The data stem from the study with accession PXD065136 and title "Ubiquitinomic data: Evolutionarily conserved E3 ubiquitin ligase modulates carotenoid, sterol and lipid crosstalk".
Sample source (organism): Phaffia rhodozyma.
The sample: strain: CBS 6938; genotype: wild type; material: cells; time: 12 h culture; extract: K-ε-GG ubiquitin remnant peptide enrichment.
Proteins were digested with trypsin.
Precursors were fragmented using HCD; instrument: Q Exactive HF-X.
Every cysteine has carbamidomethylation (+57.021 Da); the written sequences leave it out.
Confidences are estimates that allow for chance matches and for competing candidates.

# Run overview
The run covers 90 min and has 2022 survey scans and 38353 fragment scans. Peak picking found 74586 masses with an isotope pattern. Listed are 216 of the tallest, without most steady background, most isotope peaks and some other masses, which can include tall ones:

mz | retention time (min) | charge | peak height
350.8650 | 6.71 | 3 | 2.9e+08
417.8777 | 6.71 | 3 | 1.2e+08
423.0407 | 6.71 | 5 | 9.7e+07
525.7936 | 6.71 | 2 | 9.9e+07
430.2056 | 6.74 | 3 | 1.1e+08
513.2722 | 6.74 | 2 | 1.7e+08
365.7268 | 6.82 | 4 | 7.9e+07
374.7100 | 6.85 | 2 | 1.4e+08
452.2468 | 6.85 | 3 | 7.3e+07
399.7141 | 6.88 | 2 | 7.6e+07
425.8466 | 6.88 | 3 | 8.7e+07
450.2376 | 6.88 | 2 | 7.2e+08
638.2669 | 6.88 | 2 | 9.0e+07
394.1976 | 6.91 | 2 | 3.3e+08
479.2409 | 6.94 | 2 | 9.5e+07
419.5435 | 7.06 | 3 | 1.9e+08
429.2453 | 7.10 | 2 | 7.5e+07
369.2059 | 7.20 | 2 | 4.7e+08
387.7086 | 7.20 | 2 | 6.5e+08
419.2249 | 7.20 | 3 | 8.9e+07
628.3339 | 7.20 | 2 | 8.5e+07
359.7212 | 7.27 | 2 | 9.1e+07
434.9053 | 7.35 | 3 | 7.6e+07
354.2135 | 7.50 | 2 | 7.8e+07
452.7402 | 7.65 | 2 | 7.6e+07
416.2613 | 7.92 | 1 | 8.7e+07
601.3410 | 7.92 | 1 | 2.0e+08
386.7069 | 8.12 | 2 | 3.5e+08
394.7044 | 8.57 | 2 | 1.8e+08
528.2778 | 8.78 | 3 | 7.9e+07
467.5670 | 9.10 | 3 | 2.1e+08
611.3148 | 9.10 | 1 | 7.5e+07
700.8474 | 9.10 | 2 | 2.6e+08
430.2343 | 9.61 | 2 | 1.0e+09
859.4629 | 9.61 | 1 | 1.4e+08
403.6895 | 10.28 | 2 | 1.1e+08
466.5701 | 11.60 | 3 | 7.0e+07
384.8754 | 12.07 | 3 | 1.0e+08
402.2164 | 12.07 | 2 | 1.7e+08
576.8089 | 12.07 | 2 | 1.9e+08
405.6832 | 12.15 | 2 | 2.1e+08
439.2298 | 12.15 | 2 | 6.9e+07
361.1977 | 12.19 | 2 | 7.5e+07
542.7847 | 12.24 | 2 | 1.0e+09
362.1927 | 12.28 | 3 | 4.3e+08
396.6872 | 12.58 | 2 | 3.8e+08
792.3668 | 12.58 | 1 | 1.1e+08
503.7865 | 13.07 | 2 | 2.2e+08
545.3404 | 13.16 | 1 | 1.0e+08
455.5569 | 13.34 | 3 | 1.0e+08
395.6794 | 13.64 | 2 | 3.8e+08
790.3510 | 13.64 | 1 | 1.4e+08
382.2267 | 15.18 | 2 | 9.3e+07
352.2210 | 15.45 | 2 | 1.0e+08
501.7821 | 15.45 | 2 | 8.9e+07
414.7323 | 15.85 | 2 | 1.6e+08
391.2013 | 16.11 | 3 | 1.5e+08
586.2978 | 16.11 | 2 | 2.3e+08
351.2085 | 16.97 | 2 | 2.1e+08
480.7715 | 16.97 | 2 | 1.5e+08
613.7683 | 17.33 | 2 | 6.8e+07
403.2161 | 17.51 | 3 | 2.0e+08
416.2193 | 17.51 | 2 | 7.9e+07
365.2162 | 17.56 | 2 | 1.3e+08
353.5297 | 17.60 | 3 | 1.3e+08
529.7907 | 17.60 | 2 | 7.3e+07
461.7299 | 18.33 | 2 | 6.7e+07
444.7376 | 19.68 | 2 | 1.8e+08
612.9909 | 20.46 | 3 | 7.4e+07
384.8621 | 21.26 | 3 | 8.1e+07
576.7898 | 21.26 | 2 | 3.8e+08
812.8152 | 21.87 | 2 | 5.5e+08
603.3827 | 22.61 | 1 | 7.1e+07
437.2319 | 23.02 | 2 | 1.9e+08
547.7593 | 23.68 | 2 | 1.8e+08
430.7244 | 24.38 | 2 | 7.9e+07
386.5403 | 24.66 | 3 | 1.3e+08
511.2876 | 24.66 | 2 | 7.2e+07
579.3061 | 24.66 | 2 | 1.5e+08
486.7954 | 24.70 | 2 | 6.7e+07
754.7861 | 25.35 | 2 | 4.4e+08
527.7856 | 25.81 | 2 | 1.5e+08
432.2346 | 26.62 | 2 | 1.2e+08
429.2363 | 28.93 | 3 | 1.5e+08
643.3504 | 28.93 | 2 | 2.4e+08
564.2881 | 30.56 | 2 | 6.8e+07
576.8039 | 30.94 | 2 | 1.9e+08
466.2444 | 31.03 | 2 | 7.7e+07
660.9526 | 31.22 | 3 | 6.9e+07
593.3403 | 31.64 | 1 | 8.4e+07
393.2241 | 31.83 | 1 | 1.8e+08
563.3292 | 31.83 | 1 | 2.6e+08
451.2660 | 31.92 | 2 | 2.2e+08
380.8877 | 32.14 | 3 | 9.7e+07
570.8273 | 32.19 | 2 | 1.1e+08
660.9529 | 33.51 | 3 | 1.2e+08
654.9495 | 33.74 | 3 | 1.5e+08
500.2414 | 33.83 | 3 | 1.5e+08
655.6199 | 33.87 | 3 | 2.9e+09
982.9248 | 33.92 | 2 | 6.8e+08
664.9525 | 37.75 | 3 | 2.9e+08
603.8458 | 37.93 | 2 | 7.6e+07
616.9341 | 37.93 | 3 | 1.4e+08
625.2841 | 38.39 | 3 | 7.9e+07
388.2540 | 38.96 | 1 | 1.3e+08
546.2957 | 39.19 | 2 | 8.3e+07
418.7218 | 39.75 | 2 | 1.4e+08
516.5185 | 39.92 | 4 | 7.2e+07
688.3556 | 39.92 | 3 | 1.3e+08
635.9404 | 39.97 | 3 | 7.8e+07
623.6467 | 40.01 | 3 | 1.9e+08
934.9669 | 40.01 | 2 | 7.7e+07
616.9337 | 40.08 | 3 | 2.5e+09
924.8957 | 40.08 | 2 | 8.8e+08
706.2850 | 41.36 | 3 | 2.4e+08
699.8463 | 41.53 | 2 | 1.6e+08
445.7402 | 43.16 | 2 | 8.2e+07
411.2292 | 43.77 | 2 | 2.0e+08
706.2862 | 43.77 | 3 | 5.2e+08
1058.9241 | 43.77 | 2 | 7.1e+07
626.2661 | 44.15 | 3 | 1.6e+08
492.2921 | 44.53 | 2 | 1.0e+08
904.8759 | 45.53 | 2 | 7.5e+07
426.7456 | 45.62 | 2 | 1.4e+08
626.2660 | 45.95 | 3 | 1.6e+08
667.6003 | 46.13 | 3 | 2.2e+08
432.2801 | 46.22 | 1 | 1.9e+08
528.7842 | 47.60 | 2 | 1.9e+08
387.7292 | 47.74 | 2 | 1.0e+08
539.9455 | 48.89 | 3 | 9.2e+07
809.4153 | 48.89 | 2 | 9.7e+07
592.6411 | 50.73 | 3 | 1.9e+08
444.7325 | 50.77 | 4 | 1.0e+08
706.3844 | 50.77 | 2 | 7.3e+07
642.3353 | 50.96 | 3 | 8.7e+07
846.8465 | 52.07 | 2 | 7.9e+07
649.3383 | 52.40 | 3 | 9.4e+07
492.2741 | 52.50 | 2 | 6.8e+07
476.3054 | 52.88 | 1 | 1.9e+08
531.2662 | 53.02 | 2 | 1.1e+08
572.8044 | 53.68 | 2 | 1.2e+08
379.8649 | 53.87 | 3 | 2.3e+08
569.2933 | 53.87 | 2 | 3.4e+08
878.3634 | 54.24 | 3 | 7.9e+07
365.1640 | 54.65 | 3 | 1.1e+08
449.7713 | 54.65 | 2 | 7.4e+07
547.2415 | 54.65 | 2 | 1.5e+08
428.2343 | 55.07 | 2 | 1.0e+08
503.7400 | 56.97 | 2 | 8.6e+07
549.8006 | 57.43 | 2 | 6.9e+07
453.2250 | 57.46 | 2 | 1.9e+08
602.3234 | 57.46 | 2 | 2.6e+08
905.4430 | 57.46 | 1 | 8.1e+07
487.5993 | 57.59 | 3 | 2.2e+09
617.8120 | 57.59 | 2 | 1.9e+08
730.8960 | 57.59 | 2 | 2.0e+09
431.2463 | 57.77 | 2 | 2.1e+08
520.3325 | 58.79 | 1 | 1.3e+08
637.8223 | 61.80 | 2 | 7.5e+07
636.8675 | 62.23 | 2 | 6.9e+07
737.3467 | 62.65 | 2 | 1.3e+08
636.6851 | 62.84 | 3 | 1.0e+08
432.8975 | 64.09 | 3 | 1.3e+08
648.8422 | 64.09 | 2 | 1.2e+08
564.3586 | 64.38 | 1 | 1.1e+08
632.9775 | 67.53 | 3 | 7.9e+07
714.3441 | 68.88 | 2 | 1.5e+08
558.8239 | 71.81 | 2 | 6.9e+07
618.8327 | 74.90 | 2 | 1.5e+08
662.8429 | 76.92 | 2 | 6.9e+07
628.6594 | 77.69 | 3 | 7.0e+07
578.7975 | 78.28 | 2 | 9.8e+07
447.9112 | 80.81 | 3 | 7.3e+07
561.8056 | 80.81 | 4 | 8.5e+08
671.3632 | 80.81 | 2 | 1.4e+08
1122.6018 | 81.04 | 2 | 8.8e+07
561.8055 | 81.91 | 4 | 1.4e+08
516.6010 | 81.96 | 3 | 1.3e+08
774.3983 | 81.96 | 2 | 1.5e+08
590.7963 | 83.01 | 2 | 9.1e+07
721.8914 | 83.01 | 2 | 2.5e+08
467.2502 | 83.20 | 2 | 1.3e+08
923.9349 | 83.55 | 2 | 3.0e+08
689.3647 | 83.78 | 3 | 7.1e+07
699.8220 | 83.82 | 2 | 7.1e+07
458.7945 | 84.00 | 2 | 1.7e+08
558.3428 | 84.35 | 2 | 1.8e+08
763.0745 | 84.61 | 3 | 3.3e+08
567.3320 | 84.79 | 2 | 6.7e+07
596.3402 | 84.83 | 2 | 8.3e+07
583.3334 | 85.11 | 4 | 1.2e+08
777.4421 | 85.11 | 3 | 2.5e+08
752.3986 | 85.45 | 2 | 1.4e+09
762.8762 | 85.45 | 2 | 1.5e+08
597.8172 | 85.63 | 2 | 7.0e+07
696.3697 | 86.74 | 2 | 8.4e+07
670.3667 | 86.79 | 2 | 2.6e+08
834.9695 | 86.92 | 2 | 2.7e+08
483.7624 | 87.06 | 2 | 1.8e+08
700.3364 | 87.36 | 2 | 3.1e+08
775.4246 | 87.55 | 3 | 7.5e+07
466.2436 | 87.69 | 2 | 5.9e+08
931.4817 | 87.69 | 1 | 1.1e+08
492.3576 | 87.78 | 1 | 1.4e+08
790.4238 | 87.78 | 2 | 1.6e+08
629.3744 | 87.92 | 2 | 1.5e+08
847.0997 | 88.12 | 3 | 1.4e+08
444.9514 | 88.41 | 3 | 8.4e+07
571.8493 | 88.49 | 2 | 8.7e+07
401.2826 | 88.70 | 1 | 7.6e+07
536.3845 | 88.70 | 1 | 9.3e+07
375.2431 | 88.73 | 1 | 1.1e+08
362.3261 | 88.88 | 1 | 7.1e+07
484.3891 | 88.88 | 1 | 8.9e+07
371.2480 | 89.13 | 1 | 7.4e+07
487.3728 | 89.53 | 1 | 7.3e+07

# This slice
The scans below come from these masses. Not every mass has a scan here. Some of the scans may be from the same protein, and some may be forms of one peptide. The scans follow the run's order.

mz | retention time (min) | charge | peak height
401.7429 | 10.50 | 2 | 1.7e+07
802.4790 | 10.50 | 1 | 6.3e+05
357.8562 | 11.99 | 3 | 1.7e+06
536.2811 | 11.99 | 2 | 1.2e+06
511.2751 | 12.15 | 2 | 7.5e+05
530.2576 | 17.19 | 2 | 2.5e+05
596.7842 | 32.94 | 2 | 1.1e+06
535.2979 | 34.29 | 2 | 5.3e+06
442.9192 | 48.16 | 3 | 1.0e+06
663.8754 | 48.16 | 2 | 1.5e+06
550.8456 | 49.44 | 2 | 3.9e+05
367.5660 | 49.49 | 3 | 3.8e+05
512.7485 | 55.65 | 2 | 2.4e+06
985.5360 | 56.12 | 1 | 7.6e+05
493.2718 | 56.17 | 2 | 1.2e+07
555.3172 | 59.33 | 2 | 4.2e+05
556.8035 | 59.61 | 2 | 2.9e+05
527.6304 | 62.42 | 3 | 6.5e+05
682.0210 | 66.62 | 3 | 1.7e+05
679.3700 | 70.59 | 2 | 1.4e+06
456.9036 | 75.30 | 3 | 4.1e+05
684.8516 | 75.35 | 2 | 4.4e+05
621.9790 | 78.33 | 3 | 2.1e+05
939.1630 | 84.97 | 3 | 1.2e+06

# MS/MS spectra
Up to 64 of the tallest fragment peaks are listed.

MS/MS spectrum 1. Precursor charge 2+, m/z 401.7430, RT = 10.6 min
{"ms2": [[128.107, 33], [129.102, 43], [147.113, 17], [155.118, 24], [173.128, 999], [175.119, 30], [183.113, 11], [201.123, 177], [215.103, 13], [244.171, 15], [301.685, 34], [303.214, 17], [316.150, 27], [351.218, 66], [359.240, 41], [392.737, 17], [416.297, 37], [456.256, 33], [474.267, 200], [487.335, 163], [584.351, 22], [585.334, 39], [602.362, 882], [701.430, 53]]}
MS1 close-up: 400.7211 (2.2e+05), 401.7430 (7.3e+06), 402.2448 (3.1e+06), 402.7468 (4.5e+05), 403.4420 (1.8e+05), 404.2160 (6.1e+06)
Best candidate: TVDALRK - very high
Source protein: Phosphatase (A0A0F7SPR5, Phaffia rhodozyma)
Fragment ions: 129.102 y(1)-H2O | 147.113 y(1) | 173.128 a(2) | 183.113 b(2)-H2O | 201.123 b(2) | 215.103 internal-VD | 244.171 y(4)²⁺ | 301.685 y(5)²⁺ | 303.214 y(2) | 316.150 b(3) | 351.218 y(6)²⁺ | 392.737 parent-H2O²⁺ | 416.297 y(3) | 456.256 internal-DALR | 487.335 y(4) | 584.351 y(5)-H2O | 585.334 y(5)-NH3 | 602.362 y(5) | 701.430 y(6)

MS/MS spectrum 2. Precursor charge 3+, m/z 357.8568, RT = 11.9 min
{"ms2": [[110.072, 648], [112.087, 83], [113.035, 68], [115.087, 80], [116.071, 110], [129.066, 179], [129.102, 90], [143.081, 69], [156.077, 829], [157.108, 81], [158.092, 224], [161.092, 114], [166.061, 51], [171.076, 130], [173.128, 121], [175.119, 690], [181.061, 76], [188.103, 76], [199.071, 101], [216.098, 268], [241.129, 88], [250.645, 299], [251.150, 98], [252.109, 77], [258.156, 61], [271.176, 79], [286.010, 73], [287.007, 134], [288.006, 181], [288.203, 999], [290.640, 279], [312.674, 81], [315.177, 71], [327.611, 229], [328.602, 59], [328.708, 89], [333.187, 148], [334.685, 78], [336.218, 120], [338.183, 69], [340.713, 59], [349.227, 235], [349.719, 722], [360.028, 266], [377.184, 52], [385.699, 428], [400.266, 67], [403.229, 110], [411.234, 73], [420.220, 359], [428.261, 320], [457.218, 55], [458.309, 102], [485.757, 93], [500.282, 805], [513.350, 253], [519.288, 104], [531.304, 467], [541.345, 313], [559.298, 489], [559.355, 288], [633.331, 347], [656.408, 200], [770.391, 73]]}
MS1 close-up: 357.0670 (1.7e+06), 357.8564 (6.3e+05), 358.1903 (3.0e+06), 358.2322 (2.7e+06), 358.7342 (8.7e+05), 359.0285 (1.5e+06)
Best candidate: TSLHNVSGTR - very high
Source protein: Mitochondrial intermediate peptidase 1 (A0A0F7SRR7, Phaffia rhodozyma)
Fragment ions: 110.072 imm H | 112.087 imm R-NH3 | 157.108 y(1)-H2O | 158.092 y(1)-NH3 | 161.092 a(2) | 171.076 b(2)-H2O | 175.119 y(1) | 258.156 y(2)-H2O | 315.177 y(3)-H2O | 333.187 y(3) | 338.183 internal-SLH | 377.184 y(7)-NH3²⁺ | 385.699 y(7)²⁺ | 420.220 y(4) | 485.757 y(9)²⁺ | 519.288 y(5) | 633.331 y(6) | 770.391 y(7)

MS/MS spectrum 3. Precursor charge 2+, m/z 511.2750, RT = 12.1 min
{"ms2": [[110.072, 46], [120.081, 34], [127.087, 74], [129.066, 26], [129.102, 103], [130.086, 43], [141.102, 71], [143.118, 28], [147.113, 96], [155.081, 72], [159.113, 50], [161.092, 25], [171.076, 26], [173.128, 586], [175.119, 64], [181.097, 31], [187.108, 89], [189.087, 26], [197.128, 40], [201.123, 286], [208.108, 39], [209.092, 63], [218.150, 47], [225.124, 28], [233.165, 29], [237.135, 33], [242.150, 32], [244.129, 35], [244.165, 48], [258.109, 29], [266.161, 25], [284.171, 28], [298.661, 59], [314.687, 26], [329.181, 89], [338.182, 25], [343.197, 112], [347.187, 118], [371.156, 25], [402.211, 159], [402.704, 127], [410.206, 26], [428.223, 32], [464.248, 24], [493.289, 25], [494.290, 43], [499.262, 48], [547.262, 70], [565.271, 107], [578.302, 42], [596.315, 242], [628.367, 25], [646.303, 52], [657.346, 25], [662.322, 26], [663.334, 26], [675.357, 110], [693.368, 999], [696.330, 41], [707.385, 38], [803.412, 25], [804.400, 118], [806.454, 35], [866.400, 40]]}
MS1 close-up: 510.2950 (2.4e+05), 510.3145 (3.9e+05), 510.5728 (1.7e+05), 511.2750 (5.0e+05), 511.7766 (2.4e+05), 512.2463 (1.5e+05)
Best candidate: SLQPPAGSHK - very high
Source protein: Ribokinase (A0A0F7SUF5, Phaffia rhodozyma)
Fragment ions: 110.072 imm H | 129.066 internal-AG | 129.102 y(1)-H2O | 130.086 y(1)-NH3 | 147.113 y(1) | 173.128 a(2) | 201.123 b(2) | 242.150 internal-LQ | 266.161 y(2)-H2O | 284.171 y(2) | 298.661 y(6)²⁺ | 329.181 b(3) | 338.182 y(7)-H2O²⁺ | 347.187 y(7)²⁺ | 402.211 y(8)-H2O²⁺ | 402.704 y(8)-NH3²⁺ | 410.206 internal-PPAGS | 428.223 y(4) | 499.262 y(5) | 547.262 internal-PPAGSH | 578.302 y(6)-H2O | 596.315 y(6) | 675.357 y(7)-H2O | 693.368 y(7) | 803.412 y(8)-H2O | 804.400 y(8)-NH3

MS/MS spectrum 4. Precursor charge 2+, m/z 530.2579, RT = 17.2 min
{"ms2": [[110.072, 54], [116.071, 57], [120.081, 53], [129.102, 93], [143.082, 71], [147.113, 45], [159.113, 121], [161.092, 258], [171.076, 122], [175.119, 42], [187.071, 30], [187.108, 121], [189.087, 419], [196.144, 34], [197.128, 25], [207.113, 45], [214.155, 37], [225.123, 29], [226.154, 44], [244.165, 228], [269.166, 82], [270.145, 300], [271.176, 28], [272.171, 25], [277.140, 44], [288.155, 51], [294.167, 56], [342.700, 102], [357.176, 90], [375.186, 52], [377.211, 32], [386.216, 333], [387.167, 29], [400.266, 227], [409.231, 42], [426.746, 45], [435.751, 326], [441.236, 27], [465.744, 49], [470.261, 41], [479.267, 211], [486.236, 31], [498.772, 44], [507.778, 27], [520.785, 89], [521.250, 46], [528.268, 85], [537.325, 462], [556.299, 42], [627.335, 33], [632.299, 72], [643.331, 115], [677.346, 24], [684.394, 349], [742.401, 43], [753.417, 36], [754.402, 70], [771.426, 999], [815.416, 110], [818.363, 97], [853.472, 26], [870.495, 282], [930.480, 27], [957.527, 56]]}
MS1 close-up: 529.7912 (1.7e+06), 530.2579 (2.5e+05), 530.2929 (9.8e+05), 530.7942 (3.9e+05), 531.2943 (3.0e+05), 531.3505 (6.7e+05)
Best candidate: QIGEGAEEAR - high
Source protein: Phosphatase (A0A0F7SPR5, Phaffia rhodozyma)
Fragment ions: 175.119 y(1) | 214.155 a(2) | 225.123 b(2)-NH3 | 271.176 a(3) | 486.236 y(4)-H2O | 521.250 parent-H2O²⁺ | 632.299 y(6) | 818.363 y(8)

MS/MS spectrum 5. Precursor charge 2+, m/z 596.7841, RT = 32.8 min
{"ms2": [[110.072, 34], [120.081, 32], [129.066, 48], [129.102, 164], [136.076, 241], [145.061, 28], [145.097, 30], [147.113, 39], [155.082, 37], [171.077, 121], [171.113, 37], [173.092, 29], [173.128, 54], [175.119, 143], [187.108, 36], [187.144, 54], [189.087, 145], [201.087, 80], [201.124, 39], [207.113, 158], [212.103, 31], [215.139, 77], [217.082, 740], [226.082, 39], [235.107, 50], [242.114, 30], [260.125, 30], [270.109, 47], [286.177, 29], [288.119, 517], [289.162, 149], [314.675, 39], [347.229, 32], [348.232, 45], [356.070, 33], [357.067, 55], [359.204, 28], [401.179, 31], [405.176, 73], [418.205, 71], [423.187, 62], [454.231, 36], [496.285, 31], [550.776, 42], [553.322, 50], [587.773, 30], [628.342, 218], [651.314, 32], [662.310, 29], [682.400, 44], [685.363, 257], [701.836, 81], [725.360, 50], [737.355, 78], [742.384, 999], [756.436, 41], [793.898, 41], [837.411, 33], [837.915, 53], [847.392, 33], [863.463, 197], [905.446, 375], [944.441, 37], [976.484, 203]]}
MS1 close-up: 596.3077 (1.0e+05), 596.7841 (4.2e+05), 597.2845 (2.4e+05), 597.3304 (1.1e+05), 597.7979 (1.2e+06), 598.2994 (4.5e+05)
Best candidate: TDAYGGPIENR - very high
Source protein: NADH:flavin oxidoreductase/12-oxophytodienoate reductase (A0A0F7SNM4, Phaffia rhodozyma)
Fragment ions: 136.076 imm Y | 155.082 internal-GP | 175.119 y(1) | 189.087 a(2) | 207.113 internal-AY-CO | 212.103 internal-GGP | 217.082 b(2) | 235.107 internal-AY | 260.125 a(3) | 270.109 b(3)-H2O | 288.119 b(3) | 289.162 y(2) | 314.675 y(5)²⁺ | 401.179 y(3)-NH3 | 418.205 y(3) | 454.231 internal-PIEN | 587.773 parent-H2O²⁺ | 628.342 y(5) | 685.363 y(6) | 725.360 y(7)-NH3 | 742.384 y(7) | 905.446 y(8) | 976.484 y(9)

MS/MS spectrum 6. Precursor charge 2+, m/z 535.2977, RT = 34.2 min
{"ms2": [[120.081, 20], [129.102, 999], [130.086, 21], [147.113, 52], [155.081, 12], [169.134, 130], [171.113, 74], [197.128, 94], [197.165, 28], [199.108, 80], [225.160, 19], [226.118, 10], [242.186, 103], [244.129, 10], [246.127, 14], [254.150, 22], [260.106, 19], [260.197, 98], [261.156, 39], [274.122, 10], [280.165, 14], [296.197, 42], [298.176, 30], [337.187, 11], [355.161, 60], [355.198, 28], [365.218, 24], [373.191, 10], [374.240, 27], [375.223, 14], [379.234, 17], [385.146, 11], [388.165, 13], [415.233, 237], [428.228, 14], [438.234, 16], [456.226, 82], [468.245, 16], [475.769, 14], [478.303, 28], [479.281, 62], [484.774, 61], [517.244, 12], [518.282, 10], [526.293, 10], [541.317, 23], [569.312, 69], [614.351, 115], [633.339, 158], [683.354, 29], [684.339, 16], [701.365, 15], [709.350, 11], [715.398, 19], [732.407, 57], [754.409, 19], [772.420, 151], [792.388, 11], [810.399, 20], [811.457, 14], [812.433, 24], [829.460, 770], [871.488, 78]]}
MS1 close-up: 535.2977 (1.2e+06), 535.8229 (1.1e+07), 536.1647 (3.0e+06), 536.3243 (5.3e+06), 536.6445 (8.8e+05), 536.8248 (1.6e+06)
Best candidate: TPVGTPAADIK - very high
Source protein: Phosphatase (A0A0F7SPR5, Phaffia rhodozyma)
Fragment ions: 129.102 y(1)-H2O | 130.086 y(1)-NH3 | 147.113 y(1) | 171.113 a(2) | 199.108 b(2) | 242.186 y(2)-H2O | 254.150 internal-PVG | 260.197 y(2) | 280.165 b(3)-H2O | 298.176 b(3) | 337.187 b(4)-H2O | 355.161 internal-PAAD | 355.198 b(4) | 375.223 y(3) | 438.234 b(5)-H2O | 468.245 internal-PAADI | 475.769 y(10)-H2O²⁺ | 484.774 y(10)²⁺ | 526.293 parent-H2O²⁺ | 614.351 y(6) | 715.398 y(7) | 754.409 y(8)-H2O | 772.420 y(8) | 792.388 b(9)-H2O | 810.399 b(9) | 871.488 y(9)

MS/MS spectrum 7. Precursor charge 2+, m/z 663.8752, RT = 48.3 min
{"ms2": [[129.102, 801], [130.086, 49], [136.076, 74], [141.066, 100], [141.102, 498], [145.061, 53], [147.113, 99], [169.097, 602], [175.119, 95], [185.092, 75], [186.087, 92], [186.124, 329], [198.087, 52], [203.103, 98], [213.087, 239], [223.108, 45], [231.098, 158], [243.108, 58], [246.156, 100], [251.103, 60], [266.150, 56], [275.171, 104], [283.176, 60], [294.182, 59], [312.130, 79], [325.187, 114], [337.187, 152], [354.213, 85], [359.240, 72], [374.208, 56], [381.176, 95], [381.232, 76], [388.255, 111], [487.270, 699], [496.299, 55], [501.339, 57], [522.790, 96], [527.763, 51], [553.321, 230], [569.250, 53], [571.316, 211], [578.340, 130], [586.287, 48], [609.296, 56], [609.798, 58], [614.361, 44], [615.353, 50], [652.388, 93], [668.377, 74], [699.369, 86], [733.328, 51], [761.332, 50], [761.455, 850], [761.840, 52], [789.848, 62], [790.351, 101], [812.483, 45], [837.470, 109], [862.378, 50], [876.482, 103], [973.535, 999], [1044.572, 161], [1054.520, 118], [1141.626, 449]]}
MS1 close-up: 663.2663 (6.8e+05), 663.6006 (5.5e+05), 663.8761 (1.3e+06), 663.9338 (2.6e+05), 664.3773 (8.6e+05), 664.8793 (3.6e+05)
Best candidate: GKPAPDPYLLGAK - very high
Source protein: Phosphatase (A0A0F7SPR5, Phaffia rhodozyma)
Fragment ions: 129.102 y(1)-H2O | 130.086 y(1)-NH3 | 136.076 imm Y | 147.113 y(1) | 169.097 b(2)-NH3 | 185.092 internal-PD-CO | 186.124 b(2) | 213.087 internal-PD | 266.150 b(3)-NH3 | 275.171 y(3) | 283.176 b(3) | 337.187 b(4)-NH3 | 354.213 b(4) | 374.208 internal-PYL | 381.176 internal-PAPD | 381.232 y(7)²⁺ | 388.255 y(4) | 487.270 y(9)²⁺ | 501.339 y(5) | 522.790 y(10)²⁺ | 571.316 y(11)²⁺ | 586.287 internal-PDPYL | 615.353 internal-PYLLGA | 699.369 internal-PDPYLL | 761.455 y(7) | 876.482 y(8) | 973.535 y(9) | 1044.572 y(10) | 1141.626 y(11)

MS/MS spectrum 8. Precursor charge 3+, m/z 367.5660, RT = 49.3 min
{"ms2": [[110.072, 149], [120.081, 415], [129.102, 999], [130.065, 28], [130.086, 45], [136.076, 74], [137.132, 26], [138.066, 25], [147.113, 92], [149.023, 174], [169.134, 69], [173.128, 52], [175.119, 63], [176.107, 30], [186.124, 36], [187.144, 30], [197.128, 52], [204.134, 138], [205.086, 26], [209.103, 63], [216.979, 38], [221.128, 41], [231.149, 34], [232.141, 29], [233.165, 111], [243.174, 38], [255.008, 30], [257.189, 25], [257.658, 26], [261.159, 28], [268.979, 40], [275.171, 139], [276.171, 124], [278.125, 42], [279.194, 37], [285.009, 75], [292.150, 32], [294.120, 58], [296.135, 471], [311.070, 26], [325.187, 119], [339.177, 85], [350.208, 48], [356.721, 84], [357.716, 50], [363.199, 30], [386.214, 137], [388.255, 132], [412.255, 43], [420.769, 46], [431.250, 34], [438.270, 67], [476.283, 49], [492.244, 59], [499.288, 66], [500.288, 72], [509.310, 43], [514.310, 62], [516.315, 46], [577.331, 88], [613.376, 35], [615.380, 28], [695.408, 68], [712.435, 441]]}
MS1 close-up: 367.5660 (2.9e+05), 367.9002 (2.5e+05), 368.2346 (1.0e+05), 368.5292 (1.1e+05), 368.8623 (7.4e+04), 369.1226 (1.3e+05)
Best candidate: LFKPVQLAGK - very high
Source protein: NADH:flavin oxidoreductase/12-oxophytodienoate reductase (A0A0F7SNM4, Phaffia rhodozyma)
Fragment ions: 120.081 imm F | 129.102 y(1)-H2O | 130.086 y(1)-NH3 | 147.113 y(1) | 186.124 b(3)-H2O²⁺ | 204.134 y(2) | 233.165 a(2) | 261.159 b(2) | 275.171 y(3) | 325.187 internal-PVQ | 356.721 y(7)²⁺ | 388.255 y(4) | 412.255 y(8)-NH3²⁺ | 420.769 y(8)²⁺ | 438.270 internal-PVQL | 499.288 y(5)-NH3 | 509.310 internal-PVQLA | 516.315 y(5) | 615.380 y(6) | 695.408 y(7)-NH3 | 712.435 y(7)

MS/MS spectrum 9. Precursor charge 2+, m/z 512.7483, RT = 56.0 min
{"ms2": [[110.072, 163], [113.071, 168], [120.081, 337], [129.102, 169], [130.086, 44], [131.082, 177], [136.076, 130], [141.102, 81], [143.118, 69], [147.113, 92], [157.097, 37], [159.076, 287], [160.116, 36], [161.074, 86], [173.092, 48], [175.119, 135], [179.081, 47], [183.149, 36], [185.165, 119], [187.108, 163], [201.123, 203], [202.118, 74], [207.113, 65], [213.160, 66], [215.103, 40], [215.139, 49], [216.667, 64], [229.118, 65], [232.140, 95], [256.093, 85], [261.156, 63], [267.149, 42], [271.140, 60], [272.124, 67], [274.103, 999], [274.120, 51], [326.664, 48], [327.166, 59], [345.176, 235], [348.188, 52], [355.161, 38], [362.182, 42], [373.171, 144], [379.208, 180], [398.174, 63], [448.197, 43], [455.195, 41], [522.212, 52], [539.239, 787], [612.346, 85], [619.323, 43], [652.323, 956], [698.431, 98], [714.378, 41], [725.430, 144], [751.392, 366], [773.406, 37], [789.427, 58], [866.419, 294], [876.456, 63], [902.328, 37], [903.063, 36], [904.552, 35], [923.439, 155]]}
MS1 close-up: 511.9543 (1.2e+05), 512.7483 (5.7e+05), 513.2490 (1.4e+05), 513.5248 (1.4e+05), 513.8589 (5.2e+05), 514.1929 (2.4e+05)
Best candidate: TGDVICFGR - very high
Source protein: NADH:flavin oxidoreductase/12-oxophytodienoate reductase (A0A0F7SNM4, Phaffia rhodozyma)
Fragment ions: 120.081 imm F | 131.082 a(2) | 159.076 b(2) | 175.119 y(1) | 185.165 internal-VI-CO | 187.108 internal-DV-CO | 213.160 internal-VI | 215.103 internal-DV | 232.140 y(2) | 256.093 b(3)-H2O | 272.124 internal-GDV | 274.103 b(3) | 274.120 internal-IC | 326.664 y(5)²⁺ | 345.176 a(4) | 355.161 b(4)-H2O | 362.182 y(3)-NH3 | 373.171 b(4) | 379.208 y(3) | 522.212 y(4)-NH3 | 539.239 y(4) | 652.323 y(5) | 751.392 y(6) | 866.419 y(7) | 923.439 y(8)

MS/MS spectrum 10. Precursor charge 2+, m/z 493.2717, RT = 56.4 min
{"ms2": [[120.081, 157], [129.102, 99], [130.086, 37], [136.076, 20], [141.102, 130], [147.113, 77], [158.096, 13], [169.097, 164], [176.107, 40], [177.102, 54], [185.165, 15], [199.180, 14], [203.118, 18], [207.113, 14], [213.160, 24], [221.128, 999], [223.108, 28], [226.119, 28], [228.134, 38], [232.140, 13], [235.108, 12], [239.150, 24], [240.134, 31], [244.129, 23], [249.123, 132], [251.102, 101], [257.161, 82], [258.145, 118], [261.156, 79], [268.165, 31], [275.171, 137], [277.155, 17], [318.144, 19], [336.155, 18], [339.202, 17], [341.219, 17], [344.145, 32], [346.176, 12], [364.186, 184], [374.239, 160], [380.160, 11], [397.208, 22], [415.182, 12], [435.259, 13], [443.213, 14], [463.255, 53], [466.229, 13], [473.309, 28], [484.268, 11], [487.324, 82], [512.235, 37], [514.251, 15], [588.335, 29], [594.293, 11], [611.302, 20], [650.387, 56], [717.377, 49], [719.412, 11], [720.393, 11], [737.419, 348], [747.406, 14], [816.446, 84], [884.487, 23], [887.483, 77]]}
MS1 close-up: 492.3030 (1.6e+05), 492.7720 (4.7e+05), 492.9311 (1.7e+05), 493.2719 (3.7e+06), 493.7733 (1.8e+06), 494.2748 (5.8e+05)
Best candidate: TFSYLVQK - very high
Source protein: NADH:flavin oxidoreductase/12-oxophytodienoate reductase (A0A0F7SNM4, Phaffia rhodozyma)
Fragment ions: 120.081 imm F | 129.102 y(1)-H2O | 130.086 y(1)-NH3 | 136.076 imm Y | 147.113 y(1) | 185.165 internal-LV-CO | 207.113 internal-FS-CO | 213.160 internal-LV | 221.128 a(2) | 223.108 internal-SY-CO | 228.134 internal-VQ | 235.108 internal-FS | 249.123 b(2) | 251.102 internal-SY | 257.161 y(2)-H2O | 258.145 y(2)-NH3 | 275.171 y(2) | 277.155 internal-YL | 318.144 b(3)-H2O | 336.155 b(3) | 341.219 internal-LVQ | 346.176 internal-SYL-H2O | 364.186 internal-SYL | 374.239 y(3) | 463.255 internal-SYLV | 484.268 parent-H2O²⁺ | 487.324 y(4) | 594.293 b(5)-H2O | 650.387 y(5) | 719.412 y(6)-H2O | 720.393 y(6)-NH3 | 737.419 y(6) | 884.487 y(7)

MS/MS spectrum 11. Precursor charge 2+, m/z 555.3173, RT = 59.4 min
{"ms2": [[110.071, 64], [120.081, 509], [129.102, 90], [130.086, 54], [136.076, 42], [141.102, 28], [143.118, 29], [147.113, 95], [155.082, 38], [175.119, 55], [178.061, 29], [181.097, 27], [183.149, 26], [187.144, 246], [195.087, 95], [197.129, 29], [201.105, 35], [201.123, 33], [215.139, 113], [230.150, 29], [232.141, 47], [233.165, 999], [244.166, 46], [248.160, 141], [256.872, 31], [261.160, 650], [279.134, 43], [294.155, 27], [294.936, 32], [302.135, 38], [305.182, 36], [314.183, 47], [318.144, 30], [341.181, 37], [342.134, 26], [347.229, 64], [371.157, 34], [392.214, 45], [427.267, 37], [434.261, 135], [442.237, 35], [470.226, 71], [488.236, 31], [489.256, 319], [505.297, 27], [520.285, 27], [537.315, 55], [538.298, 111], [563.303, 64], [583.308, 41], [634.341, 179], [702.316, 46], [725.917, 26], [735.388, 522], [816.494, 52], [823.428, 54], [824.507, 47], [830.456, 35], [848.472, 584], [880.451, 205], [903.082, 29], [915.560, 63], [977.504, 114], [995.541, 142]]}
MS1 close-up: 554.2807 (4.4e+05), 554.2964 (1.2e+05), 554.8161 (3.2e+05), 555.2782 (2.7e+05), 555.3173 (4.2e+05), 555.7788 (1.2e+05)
Best candidate: IFITAESVTK selected as M+1 - very high
Source protein: Phosphatase (A0A0F7SPR5, Phaffia rhodozyma)
Fragment ions: 120.081 imm F | 129.102 y(1)-H2O | 130.086 y(1)-NH3 | 147.113 y(1) | 187.144 internal-IT-CO | 197.129 internal-IT-H2O | 201.123 internal-VT | 215.139 internal-IT | 230.150 y(2)-H2O | 233.165 a(2) | 248.160 y(2) | 261.160 b(2) | 302.135 internal-TAE | 347.229 y(3) | 434.261 y(4) | 563.303 y(5) | 634.341 y(6) | 735.388 y(7) | 830.456 y(8)-H2O | 848.472 y(8) | 995.541 y(9)

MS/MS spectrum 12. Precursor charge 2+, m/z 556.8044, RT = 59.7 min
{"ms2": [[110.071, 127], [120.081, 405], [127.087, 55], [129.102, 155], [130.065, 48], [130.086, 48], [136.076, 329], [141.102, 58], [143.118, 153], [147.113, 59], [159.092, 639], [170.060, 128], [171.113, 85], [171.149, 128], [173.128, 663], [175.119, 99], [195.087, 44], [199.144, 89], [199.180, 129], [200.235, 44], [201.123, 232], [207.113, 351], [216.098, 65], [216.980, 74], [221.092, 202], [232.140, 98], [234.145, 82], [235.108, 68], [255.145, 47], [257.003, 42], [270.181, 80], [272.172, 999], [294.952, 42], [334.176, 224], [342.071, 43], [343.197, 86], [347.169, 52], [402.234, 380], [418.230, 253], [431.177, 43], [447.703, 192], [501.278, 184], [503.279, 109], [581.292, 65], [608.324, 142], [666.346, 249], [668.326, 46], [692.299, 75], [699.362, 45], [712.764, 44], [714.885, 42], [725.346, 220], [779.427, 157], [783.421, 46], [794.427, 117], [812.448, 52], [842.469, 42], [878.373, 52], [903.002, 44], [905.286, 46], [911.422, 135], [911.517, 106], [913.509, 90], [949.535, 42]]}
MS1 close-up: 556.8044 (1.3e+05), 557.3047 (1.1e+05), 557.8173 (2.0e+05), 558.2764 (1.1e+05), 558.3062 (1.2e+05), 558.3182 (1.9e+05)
Best candidate: YGLIYTPASK - very high
Source protein: Ribokinase (A0A0F7SUF5, Phaffia rhodozyma)
Fragment ions: 129.102 y(1)-H2O | 130.086 y(1)-NH3 | 136.076 imm Y | 147.113 y(1) | 221.092 b(2) | 234.145 y(2) | 334.176 b(3) | 402.234 y(4) | 503.279 y(5) | 666.346 y(6) | 779.427 y(7) | 949.535 y(9)

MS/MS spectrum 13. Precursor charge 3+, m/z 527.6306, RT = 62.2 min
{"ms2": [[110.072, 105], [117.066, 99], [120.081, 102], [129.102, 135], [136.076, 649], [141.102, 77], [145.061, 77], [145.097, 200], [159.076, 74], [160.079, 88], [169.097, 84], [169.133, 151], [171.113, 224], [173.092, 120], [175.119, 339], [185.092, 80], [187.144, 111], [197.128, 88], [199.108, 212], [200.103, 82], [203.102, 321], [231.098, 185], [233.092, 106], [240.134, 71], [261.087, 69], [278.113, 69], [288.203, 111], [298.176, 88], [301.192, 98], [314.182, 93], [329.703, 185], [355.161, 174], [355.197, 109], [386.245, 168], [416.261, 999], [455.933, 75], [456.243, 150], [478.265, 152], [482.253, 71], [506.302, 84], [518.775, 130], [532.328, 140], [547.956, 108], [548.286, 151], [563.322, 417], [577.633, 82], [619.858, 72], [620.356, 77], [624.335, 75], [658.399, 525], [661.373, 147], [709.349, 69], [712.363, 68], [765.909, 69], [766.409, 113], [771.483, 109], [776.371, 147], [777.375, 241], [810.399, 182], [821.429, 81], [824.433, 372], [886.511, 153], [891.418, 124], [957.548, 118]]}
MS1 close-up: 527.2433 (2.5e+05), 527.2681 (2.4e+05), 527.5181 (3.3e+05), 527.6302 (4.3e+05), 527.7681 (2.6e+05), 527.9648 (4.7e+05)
Against scan 6, this peptide measures about 511.29 Da heavier. The peaks in common include scan 6's b(2), b(3), b(4) and b(9). Shifted by that mass: scan 6's y(1) to 658.399 (y(5) here), y(2) to 771.483 (y(6) here), y(3) to 886.511 (y(7) here).
Best candidate: TPVGTPAADIK[GG]GALR - very high
Source protein: Phosphatase (A0A0F7SPR5, Phaffia rhodozyma)
Fragment ions: 141.102 internal-PA-CO | 159.076 internal-GT | 169.097 internal-PA | 169.133 internal-PV-CO | 171.113 a(2) | 175.119 y(1) | 197.128 internal-PV | 199.108 b(2) | 240.134 internal-PAA | 288.203 y(2) | 298.176 b(3) | 329.703 y(5)²⁺ | 355.161 internal-PAAD | 355.197 b(4) | 386.245 y(6)²⁺ | 416.261 y(4) | 456.243 b(5) | 563.322 y(10)²⁺ | 624.335 b(7) | 658.399 y(5) | 771.483 y(6) | 810.399 b(9) | 886.511 y(7) | 957.548 y(8)

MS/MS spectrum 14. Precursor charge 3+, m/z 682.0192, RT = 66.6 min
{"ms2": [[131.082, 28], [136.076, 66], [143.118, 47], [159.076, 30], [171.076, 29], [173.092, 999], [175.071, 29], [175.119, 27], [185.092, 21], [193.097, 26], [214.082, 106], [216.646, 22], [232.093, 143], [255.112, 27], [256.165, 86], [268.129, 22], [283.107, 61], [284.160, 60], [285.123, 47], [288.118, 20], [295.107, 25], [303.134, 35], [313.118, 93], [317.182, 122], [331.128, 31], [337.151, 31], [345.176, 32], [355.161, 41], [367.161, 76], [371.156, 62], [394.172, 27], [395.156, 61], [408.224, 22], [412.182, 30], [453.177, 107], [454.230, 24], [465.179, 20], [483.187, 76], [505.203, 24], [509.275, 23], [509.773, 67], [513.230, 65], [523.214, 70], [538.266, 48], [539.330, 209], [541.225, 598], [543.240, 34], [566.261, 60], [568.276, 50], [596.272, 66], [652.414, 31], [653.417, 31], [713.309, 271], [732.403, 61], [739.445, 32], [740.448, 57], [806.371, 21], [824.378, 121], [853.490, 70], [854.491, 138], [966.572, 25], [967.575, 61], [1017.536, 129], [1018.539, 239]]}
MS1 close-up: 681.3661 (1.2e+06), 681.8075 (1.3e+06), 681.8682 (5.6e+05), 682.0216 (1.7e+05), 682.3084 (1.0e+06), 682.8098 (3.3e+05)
Best candidate: not identified
Seems to contain ions of: SSGYINSLPPAVR/2 at m/z 680.87, with 175.071 b(2) | 175.119 y(1) | 232.093 b(3) | 395.156 b(4) | 539.330 y(5) | 652.414 y(6) | 739.445 y(7) | 853.490 y(8) | 966.572 y(9)

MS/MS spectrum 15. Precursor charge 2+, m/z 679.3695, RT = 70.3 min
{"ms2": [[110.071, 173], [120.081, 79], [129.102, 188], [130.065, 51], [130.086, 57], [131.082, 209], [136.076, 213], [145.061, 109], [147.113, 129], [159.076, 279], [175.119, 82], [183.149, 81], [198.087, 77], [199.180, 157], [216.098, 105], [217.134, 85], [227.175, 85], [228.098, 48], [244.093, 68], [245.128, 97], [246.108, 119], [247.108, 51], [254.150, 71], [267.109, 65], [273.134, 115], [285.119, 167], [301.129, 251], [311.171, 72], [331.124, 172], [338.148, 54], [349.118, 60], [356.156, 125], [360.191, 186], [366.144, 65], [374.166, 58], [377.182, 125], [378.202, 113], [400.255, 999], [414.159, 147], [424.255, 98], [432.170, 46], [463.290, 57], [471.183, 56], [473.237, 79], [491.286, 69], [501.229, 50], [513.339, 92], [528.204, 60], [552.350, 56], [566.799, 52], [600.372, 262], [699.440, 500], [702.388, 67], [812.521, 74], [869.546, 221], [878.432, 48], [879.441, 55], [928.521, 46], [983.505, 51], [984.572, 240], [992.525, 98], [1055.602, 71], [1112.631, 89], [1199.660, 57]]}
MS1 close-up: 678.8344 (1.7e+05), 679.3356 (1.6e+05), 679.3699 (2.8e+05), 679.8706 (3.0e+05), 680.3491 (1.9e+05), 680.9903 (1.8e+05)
Best candidate: SASGADGIVSLPGVK - very high
Source protein: Phosphatase (A0A0F7SPR5, Phaffia rhodozyma)
Fragment ions: 129.102 y(1)-H2O | 130.086 y(1)-NH3 | 131.082 a(2) | 145.061 internal-SG | 147.113 y(1) | 159.076 b(2) | 198.087 internal-ASG-H2O | 216.098 internal-ASG | 228.098 b(3)-H2O | 244.093 internal-GAD | 246.108 b(3) | 254.150 internal-PGV | 285.119 b(4)-H2O | 331.124 internal-SGAD | 356.156 b(5)-H2O | 374.166 b(5) | 400.255 y(4) | 471.183 b(6)-H2O | 513.339 y(5) | 528.204 b(7)-H2O | 600.372 y(6) | 699.440 y(7) | 812.521 y(8) | 869.546 y(9) | 984.572 y(10) | 1055.602 y(11) | 1112.631 y(12) | 1199.660 y(13)

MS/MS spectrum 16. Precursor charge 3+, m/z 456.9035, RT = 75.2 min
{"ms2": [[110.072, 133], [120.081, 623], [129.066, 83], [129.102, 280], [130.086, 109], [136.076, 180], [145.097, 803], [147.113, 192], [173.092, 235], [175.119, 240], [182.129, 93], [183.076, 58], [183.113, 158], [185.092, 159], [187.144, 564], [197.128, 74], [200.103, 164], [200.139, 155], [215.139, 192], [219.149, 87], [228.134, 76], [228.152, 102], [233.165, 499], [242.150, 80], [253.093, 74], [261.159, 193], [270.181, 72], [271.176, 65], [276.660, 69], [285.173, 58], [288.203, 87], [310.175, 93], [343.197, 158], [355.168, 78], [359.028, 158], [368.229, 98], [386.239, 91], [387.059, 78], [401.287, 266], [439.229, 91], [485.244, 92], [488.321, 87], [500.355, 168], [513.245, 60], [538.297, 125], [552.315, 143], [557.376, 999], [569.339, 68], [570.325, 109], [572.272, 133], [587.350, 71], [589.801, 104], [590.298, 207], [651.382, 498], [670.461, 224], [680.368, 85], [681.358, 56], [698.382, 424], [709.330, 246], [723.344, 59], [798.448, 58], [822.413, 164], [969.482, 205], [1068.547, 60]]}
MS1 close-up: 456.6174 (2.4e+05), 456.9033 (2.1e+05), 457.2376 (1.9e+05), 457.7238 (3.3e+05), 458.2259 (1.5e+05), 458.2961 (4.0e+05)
Best candidate: TAQVFLHDFYK - very high
Source protein: Mitochondrial intermediate peptidase 1 (A0A0F7SRR7, Phaffia rhodozyma)
Fragment ions: 110.072 imm H | 120.081 imm F | 129.102 y(1)-H2O | 130.086 y(1)-NH3 | 136.076 imm Y | 145.097 a(2) | 147.113 y(1) | 173.092 b(2) | 310.175 y(2) | 355.168 y(5)²⁺ | 485.244 y(7)²⁺ | 513.245 internal-FLHD | 572.272 y(4) | 589.801 y(9)-H2O²⁺ | 590.298 y(9)-NH3²⁺ | 709.330 y(5) | 822.413 y(6) | 969.482 y(7) | 1068.547 y(8)
Probably mixed in: KGLSPSQIGVILR/3 at m/z 456.62, with 175.119 y(1) | 288.203 y(2) | 386.239 b(4) | 401.287 y(3) | 500.355 y(4) | 557.376 y(5) | 570.325 b(6) | 670.461 y(6) | 698.382 b(7)

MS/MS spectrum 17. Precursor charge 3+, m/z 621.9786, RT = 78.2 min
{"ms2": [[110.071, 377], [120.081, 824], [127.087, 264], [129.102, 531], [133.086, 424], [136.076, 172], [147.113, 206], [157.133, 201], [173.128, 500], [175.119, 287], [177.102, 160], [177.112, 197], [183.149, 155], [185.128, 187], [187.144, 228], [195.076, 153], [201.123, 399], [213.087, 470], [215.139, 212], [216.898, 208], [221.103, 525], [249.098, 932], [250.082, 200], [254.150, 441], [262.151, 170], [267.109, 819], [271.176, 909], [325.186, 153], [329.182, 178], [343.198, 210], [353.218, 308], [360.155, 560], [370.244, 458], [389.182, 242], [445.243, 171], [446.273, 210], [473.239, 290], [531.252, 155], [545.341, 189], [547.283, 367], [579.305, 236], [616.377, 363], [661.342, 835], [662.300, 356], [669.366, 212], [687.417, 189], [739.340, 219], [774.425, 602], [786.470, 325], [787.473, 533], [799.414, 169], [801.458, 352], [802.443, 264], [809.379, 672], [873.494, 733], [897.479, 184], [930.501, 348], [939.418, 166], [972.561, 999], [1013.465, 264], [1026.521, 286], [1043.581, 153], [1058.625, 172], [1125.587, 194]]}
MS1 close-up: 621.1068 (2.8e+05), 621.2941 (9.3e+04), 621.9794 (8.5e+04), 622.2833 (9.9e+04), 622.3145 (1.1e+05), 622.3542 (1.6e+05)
Best candidate: EHPDFLVEDLSHVQAK - high
Source protein: Phosphatase (A0A0F7SPR5, Phaffia rhodozyma)
Fragment ions: 110.071 imm H | 120.081 imm F | 129.102 y(1)-H2O | 147.113 y(1) | 201.123 y(2)-NH3 | 249.098 b(2)-H2O | 267.109 b(2) | 329.182 y(3)-NH3 | 360.155 internal-PDF | 473.239 internal-PDFL | 669.366 y(6) | 739.340 b(6) | 799.414 y(14)²⁺ | 897.479 y(8) | 1026.521 y(9) | 1125.587 y(10)
Probably mixed in: SLLENAAVTIGR/2 at m/z 622.35, with 175.119 y(1) | 446.273 y(4) | 545.341 y(5) | 616.377 y(6) | 687.417 y(7) | 801.458 y(8) | 930.501 y(9) | 1043.581 y(10)

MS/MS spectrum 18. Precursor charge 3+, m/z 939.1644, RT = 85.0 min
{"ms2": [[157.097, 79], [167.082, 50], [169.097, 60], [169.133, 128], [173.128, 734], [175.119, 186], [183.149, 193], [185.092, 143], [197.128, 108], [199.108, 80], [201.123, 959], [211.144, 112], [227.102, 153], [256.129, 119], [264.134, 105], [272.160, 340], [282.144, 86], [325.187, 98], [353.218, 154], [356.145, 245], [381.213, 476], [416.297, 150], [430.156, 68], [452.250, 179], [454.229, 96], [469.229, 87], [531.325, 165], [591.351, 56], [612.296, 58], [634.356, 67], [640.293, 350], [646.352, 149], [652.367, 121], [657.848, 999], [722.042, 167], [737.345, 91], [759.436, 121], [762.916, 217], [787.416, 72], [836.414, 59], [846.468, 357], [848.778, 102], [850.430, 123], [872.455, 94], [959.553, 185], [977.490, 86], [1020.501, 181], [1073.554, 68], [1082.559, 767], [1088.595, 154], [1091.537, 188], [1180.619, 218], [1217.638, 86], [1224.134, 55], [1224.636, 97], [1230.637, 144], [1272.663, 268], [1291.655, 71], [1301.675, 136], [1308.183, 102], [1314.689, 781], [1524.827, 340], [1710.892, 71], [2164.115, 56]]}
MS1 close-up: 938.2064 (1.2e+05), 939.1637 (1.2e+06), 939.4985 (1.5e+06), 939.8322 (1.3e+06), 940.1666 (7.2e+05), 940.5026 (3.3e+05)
Best candidate: TVAPSPVPINEGEPLPEELSIDDIKR - very high
Source protein: NADH:flavin oxidoreductase/12-oxophytodienoate reductase (A0A0F7SNM4, Phaffia rhodozyma)
Fragment ions: 157.097 internal-PS-CO | 167.082 internal-PS-H2O | 169.097 internal-AP | 169.133 internal-PV-CO | 173.128 a(2) | 175.119 y(1) | 183.149 internal-PI-CO | 185.092 internal-PS | 197.128 internal-PV | 199.108 internal-EP-CO | 201.123 b(2) | 211.144 internal-PI | 227.102 internal-EP | 256.129 internal-APS | 264.134 internal-PSP-H2O | 272.160 b(3) | 282.144 internal-PSP | 325.187 internal-PIN | 356.145 internal-PEE | 381.213 internal-PSPV | 416.297 y(3) | 430.156 internal-NEGE | 454.229 internal-PINE | 469.229 internal-LPEE | 531.325 y(4) | 591.351 internal-PSPVPI | 634.356 b(7)-H2O | 640.293 internal-PINEGE | 646.352 y(5) | 652.367 b(7) | 657.848 y(11)²⁺ | 759.436 y(6) | 762.916 y(13)²⁺ | 846.468 y(7) | 848.778 y(23)³⁺ | 872.455 y(24)³⁺ | 959.553 y(8) | 977.490 y(17)²⁺ | 1073.554 y(19)-H2O²⁺ | 1082.559 y(19)²⁺ | 1088.595 y(9) | 1180.619 y(21)²⁺ | 1217.638 y(10) | 1224.134 y(22)²⁺ | 1224.636 y(22)²⁺ iso1 | 1272.663 y(23)²⁺ | 1291.655 b(13) | 1308.183 y(24)²⁺ | 1314.689 y(11) | 1524.827 y(13) | 1710.892 y(15) | 2164.115 y(19)

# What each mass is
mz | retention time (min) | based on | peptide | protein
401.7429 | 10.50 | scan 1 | TVDALRK | Phosphatase (A0A0F7SPR5)
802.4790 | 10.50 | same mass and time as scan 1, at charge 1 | TVDALRK | Phosphatase (A0A0F7SPR5)
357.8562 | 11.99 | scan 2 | TSLHNVSGTR | Mitochondrial intermediate peptidase 1 (A0A0F7SRR7)
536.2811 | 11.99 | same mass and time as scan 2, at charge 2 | TSLHNVSGTR | Mitochondrial intermediate peptidase 1 (A0A0F7SRR7)
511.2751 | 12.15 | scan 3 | SLQPPAGSHK | Ribokinase (A0A0F7SUF5)
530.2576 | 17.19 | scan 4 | QIGEGAEEAR | Phosphatase (A0A0F7SPR5)
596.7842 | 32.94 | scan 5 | TDAYGGPIENR | NADH:flavin oxidoreductase/12-oxophytodienoate reductase (A0A0F7SNM4)
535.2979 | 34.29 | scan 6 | TPVGTPAADIK | Phosphatase (A0A0F7SPR5)
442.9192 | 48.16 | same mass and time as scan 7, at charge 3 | GKPAPDPYLLGAK | Phosphatase (A0A0F7SPR5)
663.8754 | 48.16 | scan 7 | GKPAPDPYLLGAK | Phosphatase (A0A0F7SPR5)
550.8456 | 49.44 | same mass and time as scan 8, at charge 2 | LFKPVQLAGK | NADH:flavin oxidoreductase/12-oxophytodienoate reductase (A0A0F7SNM4)
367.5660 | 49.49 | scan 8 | LFKPVQLAGK | NADH:flavin oxidoreductase/12-oxophytodienoate reductase (A0A0F7SNM4)
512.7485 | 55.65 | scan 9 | TGDVICFGR | NADH:flavin oxidoreductase/12-oxophytodienoate reductase (A0A0F7SNM4)
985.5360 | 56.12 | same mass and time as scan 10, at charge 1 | TFSYLVQK | NADH:flavin oxidoreductase/12-oxophytodienoate reductase (A0A0F7SNM4)
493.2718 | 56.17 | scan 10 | TFSYLVQK | NADH:flavin oxidoreductase/12-oxophytodienoate reductase (A0A0F7SNM4)
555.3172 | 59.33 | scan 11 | IFITAESVTK selected as M+1 | Phosphatase (A0A0F7SPR5)
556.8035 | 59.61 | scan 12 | YGLIYTPASK | Ribokinase (A0A0F7SUF5)
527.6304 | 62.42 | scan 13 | TPVGTPAADIK[GG]GALR | Phosphatase (A0A0F7SPR5)
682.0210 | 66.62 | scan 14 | unknown | -
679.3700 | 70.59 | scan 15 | SASGADGIVSLPGVK | Phosphatase (A0A0F7SPR5)
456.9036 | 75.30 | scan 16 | TAQVFLHDFYK | Mitochondrial intermediate peptidase 1 (A0A0F7SRR7)
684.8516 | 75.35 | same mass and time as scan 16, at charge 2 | TAQVFLHDFYK | Mitochondrial intermediate peptidase 1 (A0A0F7SRR7)
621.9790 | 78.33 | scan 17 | EHPDFLVEDLSHVQAK | Phosphatase (A0A0F7SPR5)
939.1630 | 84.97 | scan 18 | TVAPSPVPINEGEPLPEELSIDDIKR | NADH:flavin oxidoreductase/12-oxophytodienoate reductase (A0A0F7SNM4)

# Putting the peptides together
- Scans 1, 4, 6, 7, 11, 13, 15 and 17: 8 peptides of Phosphatase (A0A0F7SPR5, Phaffia rhodozyma). These scans cover residues 55-61, 90-104, 109-118, 149-171, 215-230 and 280-294 of its 299 residues.
- Scans 2 and 16: 2 peptides of Mitochondrial intermediate peptidase 1 (A0A0F7SRR7, Phaffia rhodozyma). These scans cover residues 202-212 and 589-598 of its 798 residues.
- Scans 3 and 12: 2 peptides of Ribokinase (A0A0F7SUF5, Phaffia rhodozyma). These scans cover residues 247-256 and 284-293 of its 369 residues.
- Scans 5, 8, 9, 10 and 18: 5 peptides of NADH:flavin oxidoreductase/12-oxophytodienoate reductase (A0A0F7SNM4, Phaffia rhodozyma). These scans cover residues 29-38, 145-170, 212-222, 263-270 and 359-367 of its 418 residues.